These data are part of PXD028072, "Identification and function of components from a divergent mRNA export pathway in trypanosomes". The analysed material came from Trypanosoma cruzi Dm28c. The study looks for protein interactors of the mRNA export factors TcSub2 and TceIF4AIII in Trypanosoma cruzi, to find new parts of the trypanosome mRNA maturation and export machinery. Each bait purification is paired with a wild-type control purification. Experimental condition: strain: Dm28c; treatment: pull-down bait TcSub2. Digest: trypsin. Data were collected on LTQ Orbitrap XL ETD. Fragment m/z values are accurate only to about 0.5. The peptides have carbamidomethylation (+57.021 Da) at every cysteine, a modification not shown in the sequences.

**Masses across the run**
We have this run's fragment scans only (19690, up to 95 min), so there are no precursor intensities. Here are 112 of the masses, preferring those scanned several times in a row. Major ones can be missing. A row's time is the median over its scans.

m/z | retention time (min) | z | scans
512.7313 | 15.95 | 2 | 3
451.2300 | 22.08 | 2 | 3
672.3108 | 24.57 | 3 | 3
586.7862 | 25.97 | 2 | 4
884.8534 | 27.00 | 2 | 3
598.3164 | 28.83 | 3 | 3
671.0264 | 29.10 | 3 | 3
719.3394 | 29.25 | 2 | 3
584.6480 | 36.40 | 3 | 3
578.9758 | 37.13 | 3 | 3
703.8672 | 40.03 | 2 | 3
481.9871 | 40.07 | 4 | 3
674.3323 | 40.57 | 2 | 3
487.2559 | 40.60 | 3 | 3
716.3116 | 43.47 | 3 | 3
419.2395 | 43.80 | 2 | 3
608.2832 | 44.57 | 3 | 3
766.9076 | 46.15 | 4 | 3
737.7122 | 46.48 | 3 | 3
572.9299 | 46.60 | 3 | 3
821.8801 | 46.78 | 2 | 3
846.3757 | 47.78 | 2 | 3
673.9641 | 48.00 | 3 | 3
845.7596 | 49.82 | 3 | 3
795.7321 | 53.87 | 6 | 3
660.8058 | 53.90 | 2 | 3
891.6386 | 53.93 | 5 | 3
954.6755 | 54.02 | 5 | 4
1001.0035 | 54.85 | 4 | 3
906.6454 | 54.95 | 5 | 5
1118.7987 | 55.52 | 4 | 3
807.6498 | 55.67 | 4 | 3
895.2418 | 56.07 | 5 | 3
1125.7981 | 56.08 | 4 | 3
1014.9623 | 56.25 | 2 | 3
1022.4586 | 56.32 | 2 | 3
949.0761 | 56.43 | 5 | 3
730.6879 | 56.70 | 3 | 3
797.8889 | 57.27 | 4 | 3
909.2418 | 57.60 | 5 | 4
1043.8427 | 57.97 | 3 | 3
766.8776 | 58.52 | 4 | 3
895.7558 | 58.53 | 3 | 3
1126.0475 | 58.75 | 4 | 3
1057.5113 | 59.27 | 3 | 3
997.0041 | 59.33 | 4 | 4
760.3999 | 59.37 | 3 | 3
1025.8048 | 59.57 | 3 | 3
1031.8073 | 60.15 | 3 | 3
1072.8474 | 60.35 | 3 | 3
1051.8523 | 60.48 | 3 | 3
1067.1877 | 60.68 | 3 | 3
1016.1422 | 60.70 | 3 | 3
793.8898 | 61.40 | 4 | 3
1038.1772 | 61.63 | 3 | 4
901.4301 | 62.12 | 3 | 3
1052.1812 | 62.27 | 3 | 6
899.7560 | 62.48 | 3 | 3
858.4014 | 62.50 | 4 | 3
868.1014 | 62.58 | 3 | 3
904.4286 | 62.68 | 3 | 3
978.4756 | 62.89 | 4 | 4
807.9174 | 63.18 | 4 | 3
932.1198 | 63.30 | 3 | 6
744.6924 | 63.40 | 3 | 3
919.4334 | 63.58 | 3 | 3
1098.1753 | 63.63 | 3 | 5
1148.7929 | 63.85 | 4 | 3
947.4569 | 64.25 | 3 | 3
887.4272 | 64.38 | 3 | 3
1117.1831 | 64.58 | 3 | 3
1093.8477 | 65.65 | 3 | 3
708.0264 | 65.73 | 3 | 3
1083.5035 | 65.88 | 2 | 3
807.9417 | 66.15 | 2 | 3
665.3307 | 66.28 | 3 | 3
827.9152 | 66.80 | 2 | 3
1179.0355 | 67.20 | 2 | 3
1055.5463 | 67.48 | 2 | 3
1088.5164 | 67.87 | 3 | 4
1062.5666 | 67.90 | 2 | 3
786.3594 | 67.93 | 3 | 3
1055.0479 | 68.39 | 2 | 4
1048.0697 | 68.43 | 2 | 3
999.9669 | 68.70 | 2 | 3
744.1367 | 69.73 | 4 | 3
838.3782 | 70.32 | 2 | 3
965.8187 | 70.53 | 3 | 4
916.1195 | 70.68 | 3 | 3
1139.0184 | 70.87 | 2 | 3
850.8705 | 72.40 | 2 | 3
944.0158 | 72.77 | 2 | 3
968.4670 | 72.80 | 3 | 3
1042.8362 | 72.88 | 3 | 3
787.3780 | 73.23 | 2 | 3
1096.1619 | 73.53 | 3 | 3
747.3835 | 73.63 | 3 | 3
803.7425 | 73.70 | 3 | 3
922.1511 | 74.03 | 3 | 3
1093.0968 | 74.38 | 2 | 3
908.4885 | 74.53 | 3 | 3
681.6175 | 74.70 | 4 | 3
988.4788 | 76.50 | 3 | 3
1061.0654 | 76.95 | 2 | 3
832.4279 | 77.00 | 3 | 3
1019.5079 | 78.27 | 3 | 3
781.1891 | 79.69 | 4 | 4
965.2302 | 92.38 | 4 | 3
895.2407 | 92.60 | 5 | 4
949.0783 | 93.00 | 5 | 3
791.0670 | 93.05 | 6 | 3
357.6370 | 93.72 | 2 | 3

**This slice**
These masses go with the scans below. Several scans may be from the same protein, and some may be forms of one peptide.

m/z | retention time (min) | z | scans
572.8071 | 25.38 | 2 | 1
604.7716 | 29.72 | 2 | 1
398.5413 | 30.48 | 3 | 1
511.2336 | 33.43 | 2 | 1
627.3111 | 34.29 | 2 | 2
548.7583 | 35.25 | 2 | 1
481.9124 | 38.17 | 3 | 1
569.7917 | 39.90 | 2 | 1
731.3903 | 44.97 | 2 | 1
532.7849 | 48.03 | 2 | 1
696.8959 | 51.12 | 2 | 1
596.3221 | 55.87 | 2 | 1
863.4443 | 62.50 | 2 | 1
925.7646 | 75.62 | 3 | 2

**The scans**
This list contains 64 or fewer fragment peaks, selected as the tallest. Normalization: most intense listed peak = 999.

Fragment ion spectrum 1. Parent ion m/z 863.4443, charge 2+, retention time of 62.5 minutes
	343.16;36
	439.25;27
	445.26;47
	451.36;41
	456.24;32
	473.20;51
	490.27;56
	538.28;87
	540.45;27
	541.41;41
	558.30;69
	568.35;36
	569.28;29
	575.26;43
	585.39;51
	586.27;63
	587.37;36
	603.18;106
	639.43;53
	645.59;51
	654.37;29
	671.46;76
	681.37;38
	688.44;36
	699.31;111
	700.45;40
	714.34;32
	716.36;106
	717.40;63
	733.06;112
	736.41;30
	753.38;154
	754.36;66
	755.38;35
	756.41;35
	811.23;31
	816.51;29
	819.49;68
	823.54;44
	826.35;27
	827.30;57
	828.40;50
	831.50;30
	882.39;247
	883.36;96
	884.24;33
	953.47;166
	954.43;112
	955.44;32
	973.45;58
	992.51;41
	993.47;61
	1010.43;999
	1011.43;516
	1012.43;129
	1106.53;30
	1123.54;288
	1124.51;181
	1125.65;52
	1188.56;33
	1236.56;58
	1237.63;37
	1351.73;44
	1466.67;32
Annotated peaks: y_3 = 451.36 | b_4-NH3 = 473.20 | b_4 = 490.27 | y_4 = 538.28 | a_5 = 575.26 | b_5-H2O = 585.39 | b_5-NH3 = 586.27 | b_5 = 603.18 | y_5 = 639.43 | a_6 = 688.44 | b_6-NH3 = 699.31 | b_6-NH3 isotope = 700.45 | b_6 = 716.36 | b_6 isotope = 717.40 | y_6-NH3 = 736.41 | y_6 = 753.38 | y_6 isotope = 754.36 | b_8-H2O = 826.35 | b_8-NH3 = 827.30 | y_7 = 882.39 | y_7 isotope = 883.36 | y_8 = 953.47 | y_8 isotope = 954.43 | b_9 = 973.45 | y_9-H2O = 992.51 | y_9-NH3 = 993.47 | y_9 = 1010.43 | y_9 isotope = 1011.43 | y_10-NH3 = 1106.53 | y_10 = 1123.54 | y_10 isotope = 1124.51 | b_11 = 1188.56 | y_11 = 1236.56 | y_11 isotope = 1237.63 | y_12 = 1351.73
Proposed peptide: LFNDLLGAENTSLYR
Posterior probability: 99%
Source protein: a variant or close relative of 25 kDa elongation factor 1-beta (P34827)

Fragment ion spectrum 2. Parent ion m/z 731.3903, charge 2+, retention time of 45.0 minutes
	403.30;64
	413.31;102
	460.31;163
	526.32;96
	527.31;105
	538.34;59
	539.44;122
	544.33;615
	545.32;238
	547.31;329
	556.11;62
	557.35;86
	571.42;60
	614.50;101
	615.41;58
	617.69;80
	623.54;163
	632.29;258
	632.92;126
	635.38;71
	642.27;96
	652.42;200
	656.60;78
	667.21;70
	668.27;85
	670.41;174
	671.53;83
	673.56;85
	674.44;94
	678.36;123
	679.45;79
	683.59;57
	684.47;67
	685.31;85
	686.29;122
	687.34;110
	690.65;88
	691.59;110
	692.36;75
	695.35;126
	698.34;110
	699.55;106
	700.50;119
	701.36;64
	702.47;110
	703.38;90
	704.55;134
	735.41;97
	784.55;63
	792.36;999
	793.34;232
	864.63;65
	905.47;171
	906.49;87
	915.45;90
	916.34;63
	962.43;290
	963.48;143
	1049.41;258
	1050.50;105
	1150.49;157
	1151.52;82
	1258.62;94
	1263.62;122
Annotated peaks: y_4 = 403.30 | b_4 = 413.31 | y_5 = 460.31 | y_6 = 547.31 | b_6 = 557.35 | y_14 2+ = 632.29 | b_7-H2O = 652.42 | b_7 = 670.41 | b_7 isotope = 671.53 | y_7 = 678.36 | y_8 = 735.41 | b_9 = 784.55 | y_9 = 792.36 | y_9 isotope = 793.34 | y_10 = 905.47 | y_10 isotope = 906.49 | b_10 = 915.45 | b_10 isotope = 916.34 | y_11 = 962.43 | y_11 isotope = 963.48 | y_12 = 1049.41 | y_12 isotope = 1050.50 | y_13 = 1150.49 | y_13 isotope = 1151.52 | b_14 = 1258.62 | y_14 = 1263.62
Proposed peptide: VVLTSGLGGMSGAQGK
Posterior probability: 99%
Source protein: urocanate hydratase (C4B63_11g40, A0A2V2VR98)

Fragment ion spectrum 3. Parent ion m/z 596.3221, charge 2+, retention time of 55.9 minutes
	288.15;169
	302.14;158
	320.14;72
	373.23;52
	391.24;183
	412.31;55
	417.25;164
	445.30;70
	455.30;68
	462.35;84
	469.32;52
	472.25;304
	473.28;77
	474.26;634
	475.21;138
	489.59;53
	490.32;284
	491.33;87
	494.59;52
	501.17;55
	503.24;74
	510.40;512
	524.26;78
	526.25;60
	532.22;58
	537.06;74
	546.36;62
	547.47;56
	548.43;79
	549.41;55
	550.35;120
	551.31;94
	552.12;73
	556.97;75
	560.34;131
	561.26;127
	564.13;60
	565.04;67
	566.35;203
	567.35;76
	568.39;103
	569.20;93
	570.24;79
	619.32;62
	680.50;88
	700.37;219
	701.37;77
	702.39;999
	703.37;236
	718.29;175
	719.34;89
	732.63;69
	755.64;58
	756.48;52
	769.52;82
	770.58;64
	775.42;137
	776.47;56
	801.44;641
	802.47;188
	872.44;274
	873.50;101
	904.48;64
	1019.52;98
Annotated peaks: y_2 = 288.15 | b_3-H2O = 302.14 | b_3 = 320.14 | b_4-H2O = 373.23 | b_4 = 391.24 | y_3 = 417.25 | b_5-H2O = 472.25 | b_5-H2O isotope = 473.28 | y_4 = 474.26 | y_4 isotope = 475.21 | b_5 = 490.32 | b_5 isotope = 491.33 | y_9 2+ = 510.40 | b_7-H2O = 700.37 | b_7-H2O isotope = 701.37 | y_6 = 702.39 | y_6 isotope = 703.37 | b_7 = 718.29 | b_7 isotope = 719.34 | b_8 = 775.42 | b_8 isotope = 776.47 | y_7 = 801.44 | y_7 isotope = 802.47 | y_8 = 872.44 | y_8 isotope = 873.50 | b_9 = 904.48 | y_9 = 1019.52
Proposed peptide: ATFAVDLGEIR
Posterior probability: 99%
Source protein: Uncharacterized protein (TCDM_04340, V5BGV3)

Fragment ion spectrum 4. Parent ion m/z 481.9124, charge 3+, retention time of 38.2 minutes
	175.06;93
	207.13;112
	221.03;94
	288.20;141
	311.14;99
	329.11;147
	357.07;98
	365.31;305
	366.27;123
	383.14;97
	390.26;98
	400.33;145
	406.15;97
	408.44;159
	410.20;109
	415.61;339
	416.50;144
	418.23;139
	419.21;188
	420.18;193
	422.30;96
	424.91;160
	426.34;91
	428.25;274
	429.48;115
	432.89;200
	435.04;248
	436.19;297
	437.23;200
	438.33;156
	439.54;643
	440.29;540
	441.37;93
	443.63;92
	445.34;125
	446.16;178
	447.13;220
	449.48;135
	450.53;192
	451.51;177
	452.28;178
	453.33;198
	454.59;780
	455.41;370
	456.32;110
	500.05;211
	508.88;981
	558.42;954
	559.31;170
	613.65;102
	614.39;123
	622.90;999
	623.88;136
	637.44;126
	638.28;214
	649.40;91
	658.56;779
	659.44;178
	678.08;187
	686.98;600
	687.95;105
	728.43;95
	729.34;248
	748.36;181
Annotated peaks: y_1 = 175.06 | b_4-H2O = 311.14 | b_4 = 329.11 | y_6 2+ = 365.31 | y_7 2+ or y_10 3+ = 415.61 | b_5 = 428.25 | y_11 3+ = 439.54 | y_8 2+ = 508.88 | y_9 2+ = 558.42 | y_10 2+ = 622.90 | y_11 2+ = 658.56 | y_12 2+ = 686.98 | y_6 = 729.34
Proposed peptide: AGAEVWTPDDKVR
Posterior probability: 99%
Source protein: urocanate hydratase (C4B63_11g40, A0A2V2VR98)

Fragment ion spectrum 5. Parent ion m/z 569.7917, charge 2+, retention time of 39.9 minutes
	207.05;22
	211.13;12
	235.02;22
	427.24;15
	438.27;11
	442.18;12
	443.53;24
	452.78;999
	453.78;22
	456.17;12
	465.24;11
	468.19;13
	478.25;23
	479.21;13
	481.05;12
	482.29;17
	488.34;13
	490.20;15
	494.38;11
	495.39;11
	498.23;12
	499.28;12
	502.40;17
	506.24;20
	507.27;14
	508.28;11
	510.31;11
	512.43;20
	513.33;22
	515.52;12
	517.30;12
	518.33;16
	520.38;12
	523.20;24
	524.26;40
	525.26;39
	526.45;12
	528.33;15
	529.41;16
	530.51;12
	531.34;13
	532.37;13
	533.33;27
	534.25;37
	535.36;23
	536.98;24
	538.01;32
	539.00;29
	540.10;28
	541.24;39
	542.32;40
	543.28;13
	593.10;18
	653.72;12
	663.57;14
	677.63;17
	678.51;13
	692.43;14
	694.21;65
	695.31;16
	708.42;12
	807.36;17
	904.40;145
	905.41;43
Annotated peaks: a_2 = 207.05 | b_2 = 235.02 | y_8 2+ = 452.78 | y_4 = 478.25 | y_9 2+ = 534.25 | y_6 = 694.21 | y_6 isotope = 695.31 | y_8 = 904.40 | y_8 isotope = 905.41
Proposed peptide: AYPITDYPAK
Posterior probability: 99%
Source protein: urocanate hydratase (C4B63_11g40, A0A2V2VR98)

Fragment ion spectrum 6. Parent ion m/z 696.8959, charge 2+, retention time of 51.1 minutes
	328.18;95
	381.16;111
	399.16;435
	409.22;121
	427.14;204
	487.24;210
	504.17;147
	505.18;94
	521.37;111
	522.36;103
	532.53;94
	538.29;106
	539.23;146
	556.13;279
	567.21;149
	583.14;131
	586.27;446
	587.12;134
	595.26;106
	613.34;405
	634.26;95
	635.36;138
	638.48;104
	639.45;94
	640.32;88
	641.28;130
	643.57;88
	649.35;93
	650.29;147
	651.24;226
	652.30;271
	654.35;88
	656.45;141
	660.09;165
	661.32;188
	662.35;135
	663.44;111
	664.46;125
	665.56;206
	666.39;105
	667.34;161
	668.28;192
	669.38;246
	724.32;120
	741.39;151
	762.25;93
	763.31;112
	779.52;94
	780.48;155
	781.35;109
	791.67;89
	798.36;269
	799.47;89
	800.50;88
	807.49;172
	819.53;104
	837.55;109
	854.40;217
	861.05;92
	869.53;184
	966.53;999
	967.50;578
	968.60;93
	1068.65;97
Annotated peaks: b_4-NH3 = 409.22 | y_6-H2O = 538.29 | b_5 = 539.23 | y_6 = 556.13 | y_7-H2O = 595.26 | y_7 = 613.34 | b_6-H2O = 634.26 | b_6-NH3 = 635.36 | b_6 = 652.30 | y_8-NH3 = 724.32 | y_8 = 741.39 | b_7 = 780.48 | y_9 = 854.40 | y_10 = 967.50 | y_10 isotope = 968.60 | y_11 = 1068.65
Proposed peptide: NPLTLIQGPPGTGK
Posterior probability: 99%
Source protein: Regulator of nonsense transcripts 1 (TCDM_09086, V5B6D8)

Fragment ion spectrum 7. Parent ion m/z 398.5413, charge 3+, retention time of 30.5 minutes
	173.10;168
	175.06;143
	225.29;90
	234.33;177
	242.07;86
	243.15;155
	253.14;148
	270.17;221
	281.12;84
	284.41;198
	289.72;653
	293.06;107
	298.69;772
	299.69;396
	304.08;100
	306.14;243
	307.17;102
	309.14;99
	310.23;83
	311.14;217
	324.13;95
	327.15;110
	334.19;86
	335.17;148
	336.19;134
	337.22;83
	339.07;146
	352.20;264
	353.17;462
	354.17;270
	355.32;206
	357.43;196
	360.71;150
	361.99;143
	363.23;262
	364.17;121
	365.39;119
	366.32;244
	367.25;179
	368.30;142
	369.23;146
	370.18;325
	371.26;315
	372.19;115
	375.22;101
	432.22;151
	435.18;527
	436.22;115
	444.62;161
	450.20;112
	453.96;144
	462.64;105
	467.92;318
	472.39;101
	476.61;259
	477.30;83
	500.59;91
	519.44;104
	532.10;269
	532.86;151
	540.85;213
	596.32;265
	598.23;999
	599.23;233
Annotated peaks: y_1 = 175.06 | b_2-NH3 = 253.14 | b_2 = 270.17 | b_5-H2O 2+ = 289.72 | b_5 2+ = 298.69 | y_2 = 306.14 | y_3 = 435.18 | y_3 isotope = 436.22 | y_8 2+ = 540.85 | b_5 = 596.32 | y_4 = 598.23 | y_4 isotope = 599.23
Proposed peptide: LRPTQYEMR
Posterior probability: 99%
Source protein: urocanate hydratase (C4B63_11g40, A0A2V2VR98)

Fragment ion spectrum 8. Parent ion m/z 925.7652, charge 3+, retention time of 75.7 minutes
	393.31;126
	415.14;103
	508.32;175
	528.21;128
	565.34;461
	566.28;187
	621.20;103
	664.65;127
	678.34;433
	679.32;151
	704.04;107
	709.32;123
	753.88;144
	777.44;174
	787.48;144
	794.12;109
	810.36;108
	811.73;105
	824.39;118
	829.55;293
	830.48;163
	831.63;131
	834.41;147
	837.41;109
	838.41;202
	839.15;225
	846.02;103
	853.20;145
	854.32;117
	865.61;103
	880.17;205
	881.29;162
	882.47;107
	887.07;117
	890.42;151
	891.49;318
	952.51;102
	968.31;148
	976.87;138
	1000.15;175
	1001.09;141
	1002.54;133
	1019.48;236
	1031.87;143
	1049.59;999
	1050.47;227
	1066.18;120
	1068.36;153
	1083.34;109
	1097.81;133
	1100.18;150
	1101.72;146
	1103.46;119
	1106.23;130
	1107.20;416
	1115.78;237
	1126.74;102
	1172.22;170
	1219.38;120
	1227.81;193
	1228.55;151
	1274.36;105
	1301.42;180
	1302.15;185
Annotated peaks: y_3 = 393.31 | b_4-H2O = 415.14 | y_4 = 508.32 | b_5-H2O or b_10 2+ = 528.21 | y_5 = 565.34 | y_5 isotope = 566.28 | y_6 = 678.34 | y_6 isotope = 679.32 | b_6 = 709.32 | y_14 2+ = 753.88 | y_7 = 777.44 | b_15 2+ = 794.12 | b_7 = 824.39 | b_16 2+ = 829.55 | y_8 = 891.49 | b_9 = 968.31 | y_19 2+ = 976.87 | b_19 2+ = 1000.15 | y_9-NH3 = 1002.54 | y_9 = 1019.48 | b_20 2+ = 1049.59 | b_21 2+ = 1106.23 | y_21 2+ = 1115.78 | y_22 2+ = 1172.22 | b_24 2+ = 1227.81 | b_25 2+ = 1301.42
Proposed peptide: ETSDLYDGSSLTADMAVQNVIGDAFR
Posterior probability: 99%
Source protein: urocanate hydratase (C4B63_11g40, A0A2V2VR98)

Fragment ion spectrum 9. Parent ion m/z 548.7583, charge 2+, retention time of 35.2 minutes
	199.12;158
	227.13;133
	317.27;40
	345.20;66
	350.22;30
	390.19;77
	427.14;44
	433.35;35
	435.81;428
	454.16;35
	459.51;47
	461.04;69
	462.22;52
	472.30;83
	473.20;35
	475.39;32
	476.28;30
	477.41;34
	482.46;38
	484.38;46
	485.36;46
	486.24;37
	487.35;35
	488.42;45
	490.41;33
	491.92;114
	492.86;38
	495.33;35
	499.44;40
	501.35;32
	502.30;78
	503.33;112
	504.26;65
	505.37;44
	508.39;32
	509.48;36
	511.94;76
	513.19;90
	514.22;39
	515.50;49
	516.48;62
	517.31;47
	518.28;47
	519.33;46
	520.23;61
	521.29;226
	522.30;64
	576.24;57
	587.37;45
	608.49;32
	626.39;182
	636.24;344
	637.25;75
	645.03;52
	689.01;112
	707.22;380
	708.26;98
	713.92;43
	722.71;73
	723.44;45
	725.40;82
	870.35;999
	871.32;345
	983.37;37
Annotated peaks: a_2 = 199.12 | b_2 = 227.13 | b_3 = 390.19 | y_7 2+ = 435.81 | y_4 = 521.29 | y_4 isotope = 522.30 | b_5 = 576.24 | y_5 = 636.24 | y_5 isotope = 637.25 | y_6 = 707.22 | y_6 isotope = 708.26 | y_7 = 870.35 | y_7 isotope = 871.32 | y_8 = 983.37
Proposed peptide: ILYADCEGR
Posterior probability: 99%
Source protein: urocanate hydratase (C4B63_11g40, A0A2V2VR98)

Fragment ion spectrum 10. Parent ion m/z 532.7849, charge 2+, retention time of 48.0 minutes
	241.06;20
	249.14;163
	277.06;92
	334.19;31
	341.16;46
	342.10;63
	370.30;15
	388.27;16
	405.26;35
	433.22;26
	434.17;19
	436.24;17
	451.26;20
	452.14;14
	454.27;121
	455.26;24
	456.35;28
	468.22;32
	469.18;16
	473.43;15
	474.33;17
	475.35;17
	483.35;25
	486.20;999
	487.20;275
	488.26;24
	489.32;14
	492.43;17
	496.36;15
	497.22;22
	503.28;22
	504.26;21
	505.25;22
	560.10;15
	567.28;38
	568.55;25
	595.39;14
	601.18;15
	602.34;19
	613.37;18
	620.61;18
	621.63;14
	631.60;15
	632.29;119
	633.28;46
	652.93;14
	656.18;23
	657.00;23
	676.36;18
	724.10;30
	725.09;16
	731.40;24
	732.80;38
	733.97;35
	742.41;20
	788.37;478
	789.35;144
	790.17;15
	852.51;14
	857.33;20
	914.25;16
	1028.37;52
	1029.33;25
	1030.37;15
Annotated peaks: a_2 = 249.14 | b_2 = 277.06 | b_3 = 334.19 | a_4 = 405.26 | b_4 = 433.22 | y_9 2+ = 451.26 | y_5-NH3 = 486.20 | y_5-NH3 isotope = 487.20 | y_5 = 503.28 | y_6 = 632.29 | y_6 isotope = 633.28 | y_7 = 731.40 | y_8 = 788.37 | y_8 isotope = 789.35
Proposed peptide: YLGVEDLAGK
Posterior probability: 99%
Source protein: urocanate hydratase (C4B63_11g40, A0A2V2VR98)

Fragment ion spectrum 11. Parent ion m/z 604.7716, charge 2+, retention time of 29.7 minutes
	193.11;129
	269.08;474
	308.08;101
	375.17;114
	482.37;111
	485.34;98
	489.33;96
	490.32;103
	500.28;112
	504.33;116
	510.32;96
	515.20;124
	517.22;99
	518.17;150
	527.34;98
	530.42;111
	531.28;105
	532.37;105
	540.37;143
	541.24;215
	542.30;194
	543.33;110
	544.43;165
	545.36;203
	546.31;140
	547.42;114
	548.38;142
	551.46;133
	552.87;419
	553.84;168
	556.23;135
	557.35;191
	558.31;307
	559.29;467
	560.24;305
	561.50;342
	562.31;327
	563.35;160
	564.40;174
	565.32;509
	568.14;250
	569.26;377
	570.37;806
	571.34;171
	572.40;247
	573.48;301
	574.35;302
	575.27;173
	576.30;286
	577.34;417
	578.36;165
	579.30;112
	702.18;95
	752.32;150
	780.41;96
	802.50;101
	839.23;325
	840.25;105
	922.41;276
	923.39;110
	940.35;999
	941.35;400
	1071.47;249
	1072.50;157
Annotated peaks: b_2 = 269.08 | y_3 = 375.17 | y_4 = 504.33 | y_6 = 752.32 | y_7 = 839.23 | y_7 isotope = 840.25 | y_8-H2O = 922.41 | y_8-H2O isotope = 923.39 | y_8 = 940.35 | y_8 isotope = 941.35 | y_9 = 1071.47 | y_9 isotope = 1072.50
Proposed peptide: HMTSFTEAER
Posterior probability: 99%
Source protein: 25 kDa elongation factor 1-beta (P34827)

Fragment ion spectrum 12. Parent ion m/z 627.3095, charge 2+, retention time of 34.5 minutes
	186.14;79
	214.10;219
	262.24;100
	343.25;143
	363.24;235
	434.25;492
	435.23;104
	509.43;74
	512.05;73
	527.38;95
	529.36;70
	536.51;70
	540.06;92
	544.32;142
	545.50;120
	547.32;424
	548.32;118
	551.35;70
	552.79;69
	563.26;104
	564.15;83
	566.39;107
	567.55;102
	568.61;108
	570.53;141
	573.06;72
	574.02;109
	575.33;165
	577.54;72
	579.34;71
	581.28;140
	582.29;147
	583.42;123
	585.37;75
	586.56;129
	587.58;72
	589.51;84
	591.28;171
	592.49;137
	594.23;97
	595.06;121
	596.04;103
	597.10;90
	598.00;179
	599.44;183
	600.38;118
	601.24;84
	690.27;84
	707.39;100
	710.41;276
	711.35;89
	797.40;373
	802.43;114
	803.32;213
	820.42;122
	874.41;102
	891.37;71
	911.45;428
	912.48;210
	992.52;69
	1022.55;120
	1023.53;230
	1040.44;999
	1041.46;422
Annotated peaks: a_2 = 186.14 | b_2 = 214.10 | y_2 = 262.24 | b_3 = 343.25 | y_3 = 363.24 | y_4 = 434.25 | y_4 isotope = 435.23 | y_5-H2O = 529.36 | b_5 = 544.32 | y_5 = 547.32 | y_5 isotope = 548.32 | y_10 2+ = 570.53 | b_6-NH3 = 690.27 | b_6 = 707.39 | y_6 = 710.41 | y_6 isotope = 711.35 | y_7 = 797.40 | b_7-H2O = 802.43 | b_7-NH3 = 803.32 | b_7 = 820.42 | b_8-NH3 = 874.41 | b_8 = 891.37 | y_8 = 911.45 | y_8 isotope = 912.48 | b_9 = 992.52 | y_9-H2O = 1022.55 | y_9-NH3 = 1023.53 | y_9 = 1040.44 | y_9 isotope = 1041.46
Proposed peptide: NVENSYIATSR
Posterior probability: 99%
Source protein: Uncharacterized protein (TCDM_08537, V5AS48)

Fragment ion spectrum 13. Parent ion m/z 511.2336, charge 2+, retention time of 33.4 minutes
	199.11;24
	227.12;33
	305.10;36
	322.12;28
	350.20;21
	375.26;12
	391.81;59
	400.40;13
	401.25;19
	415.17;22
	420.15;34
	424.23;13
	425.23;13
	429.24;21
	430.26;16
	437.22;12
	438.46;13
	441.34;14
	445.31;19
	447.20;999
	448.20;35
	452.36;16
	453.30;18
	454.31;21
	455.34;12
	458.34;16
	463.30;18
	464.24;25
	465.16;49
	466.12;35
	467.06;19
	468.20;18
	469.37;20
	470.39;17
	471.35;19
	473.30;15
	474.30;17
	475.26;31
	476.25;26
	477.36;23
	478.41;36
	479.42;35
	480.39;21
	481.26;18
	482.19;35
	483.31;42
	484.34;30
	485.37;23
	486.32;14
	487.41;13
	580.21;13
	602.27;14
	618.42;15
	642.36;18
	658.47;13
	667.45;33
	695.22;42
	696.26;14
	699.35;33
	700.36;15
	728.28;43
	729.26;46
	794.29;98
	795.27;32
Annotated peaks: -
Proposed peptide: no reliable match

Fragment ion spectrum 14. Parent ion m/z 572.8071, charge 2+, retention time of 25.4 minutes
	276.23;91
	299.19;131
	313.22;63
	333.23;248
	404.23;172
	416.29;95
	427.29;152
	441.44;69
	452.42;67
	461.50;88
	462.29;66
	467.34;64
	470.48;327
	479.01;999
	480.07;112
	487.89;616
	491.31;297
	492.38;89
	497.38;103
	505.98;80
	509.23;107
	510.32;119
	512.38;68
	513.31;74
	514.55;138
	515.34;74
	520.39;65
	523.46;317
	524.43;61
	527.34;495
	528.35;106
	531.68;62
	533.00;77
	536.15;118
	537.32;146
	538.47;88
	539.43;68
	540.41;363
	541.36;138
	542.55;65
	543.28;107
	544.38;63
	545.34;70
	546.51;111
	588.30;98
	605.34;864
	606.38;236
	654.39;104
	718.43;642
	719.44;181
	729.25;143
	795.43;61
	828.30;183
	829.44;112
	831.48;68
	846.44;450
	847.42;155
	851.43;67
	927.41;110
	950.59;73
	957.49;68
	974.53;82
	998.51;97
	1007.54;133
Annotated peaks: y_2 = 276.23 | b_3 = 299.19 | y_3 = 333.23 | y_4 = 404.23 | b_4 = 427.29 | y_9 2+ = 487.89 | y_5 = 491.31 | y_5 isotope = 492.38 | a_5 = 512.38 | y_10 2+ = 523.46 | b_5 = 540.41 | b_5 isotope = 541.36 | y_6-NH3 = 588.30 | y_6 = 605.34 | y_6 isotope = 606.38 | b_6 = 654.39 | y_7 = 718.43 | y_7 isotope = 719.44 | b_8-NH3 = 795.43 | y_8 = 846.44 | y_8 isotope = 847.42 | b_9-H2O = 851.43 | y_9-NH3 = 957.49 | y_9 = 974.53
Proposed peptide: VAQQLNSAGTR
Posterior probability: 99%
Source protein: Putative 60S ribosomal protein L35 (C3747_115g526c, A0A2V2WDX6)

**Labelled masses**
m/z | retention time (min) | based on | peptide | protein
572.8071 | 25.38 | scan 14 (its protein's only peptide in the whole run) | VAQQLNSAGTR | Putative 60S ribosomal protein L35 (A0A2V2WDX6) (rests on one peptide)
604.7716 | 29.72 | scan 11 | HMTSFTEAER | 25 kDa elongation factor 1-beta (P34827)
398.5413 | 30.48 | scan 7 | LRPTQYEMR | urocanate hydratase (A0A2V2VR98)
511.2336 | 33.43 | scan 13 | unknown | -
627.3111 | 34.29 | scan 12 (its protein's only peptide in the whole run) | NVENSYIATSR | Uncharacterized protein (V5AS48) (rests on one peptide)
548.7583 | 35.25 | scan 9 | ILYADCEGR | urocanate hydratase (A0A2V2VR98)
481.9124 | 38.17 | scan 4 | AGAEVWTPDDKVR | urocanate hydratase (A0A2V2VR98)
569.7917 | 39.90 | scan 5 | AYPITDYPAK | urocanate hydratase (A0A2V2VR98)
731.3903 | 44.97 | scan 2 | VVLTSGLGGMSGAQGK | urocanate hydratase (A0A2V2VR98)
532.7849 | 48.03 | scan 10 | YLGVEDLAGK | urocanate hydratase (A0A2V2VR98)
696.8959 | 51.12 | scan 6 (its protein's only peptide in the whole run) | NPLTLIQGPPGTGK | Regulator of nonsense transcripts 1 (V5B6D8) (rests on one peptide)
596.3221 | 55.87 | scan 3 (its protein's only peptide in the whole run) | ATFAVDLGEIR | Uncharacterized protein (V5BGV3) (rests on one peptide)
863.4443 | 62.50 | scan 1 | LFNDLLGAENTSLYR | a variant or close relative of 25 kDa elongation factor 1-beta (P34827)
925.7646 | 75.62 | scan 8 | ETSDLYDGSSLTADMAVQNVIGDAFR | urocanate hydratase (A0A2V2VR98)

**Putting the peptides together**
- Scans 1 and 11: 2 peptides of 25 kDa elongation factor 1-beta (P34827) or of its close relatives.
- Scans 2, 4, 5, 7, 8, 9 and 10: 7 peptides of urocanate hydratase (C4B63_11g40, A0A2V2VR98). These scans cover residues 83-101, 238-263, 415-427, 514-522 and 560-585 of its 675 residues.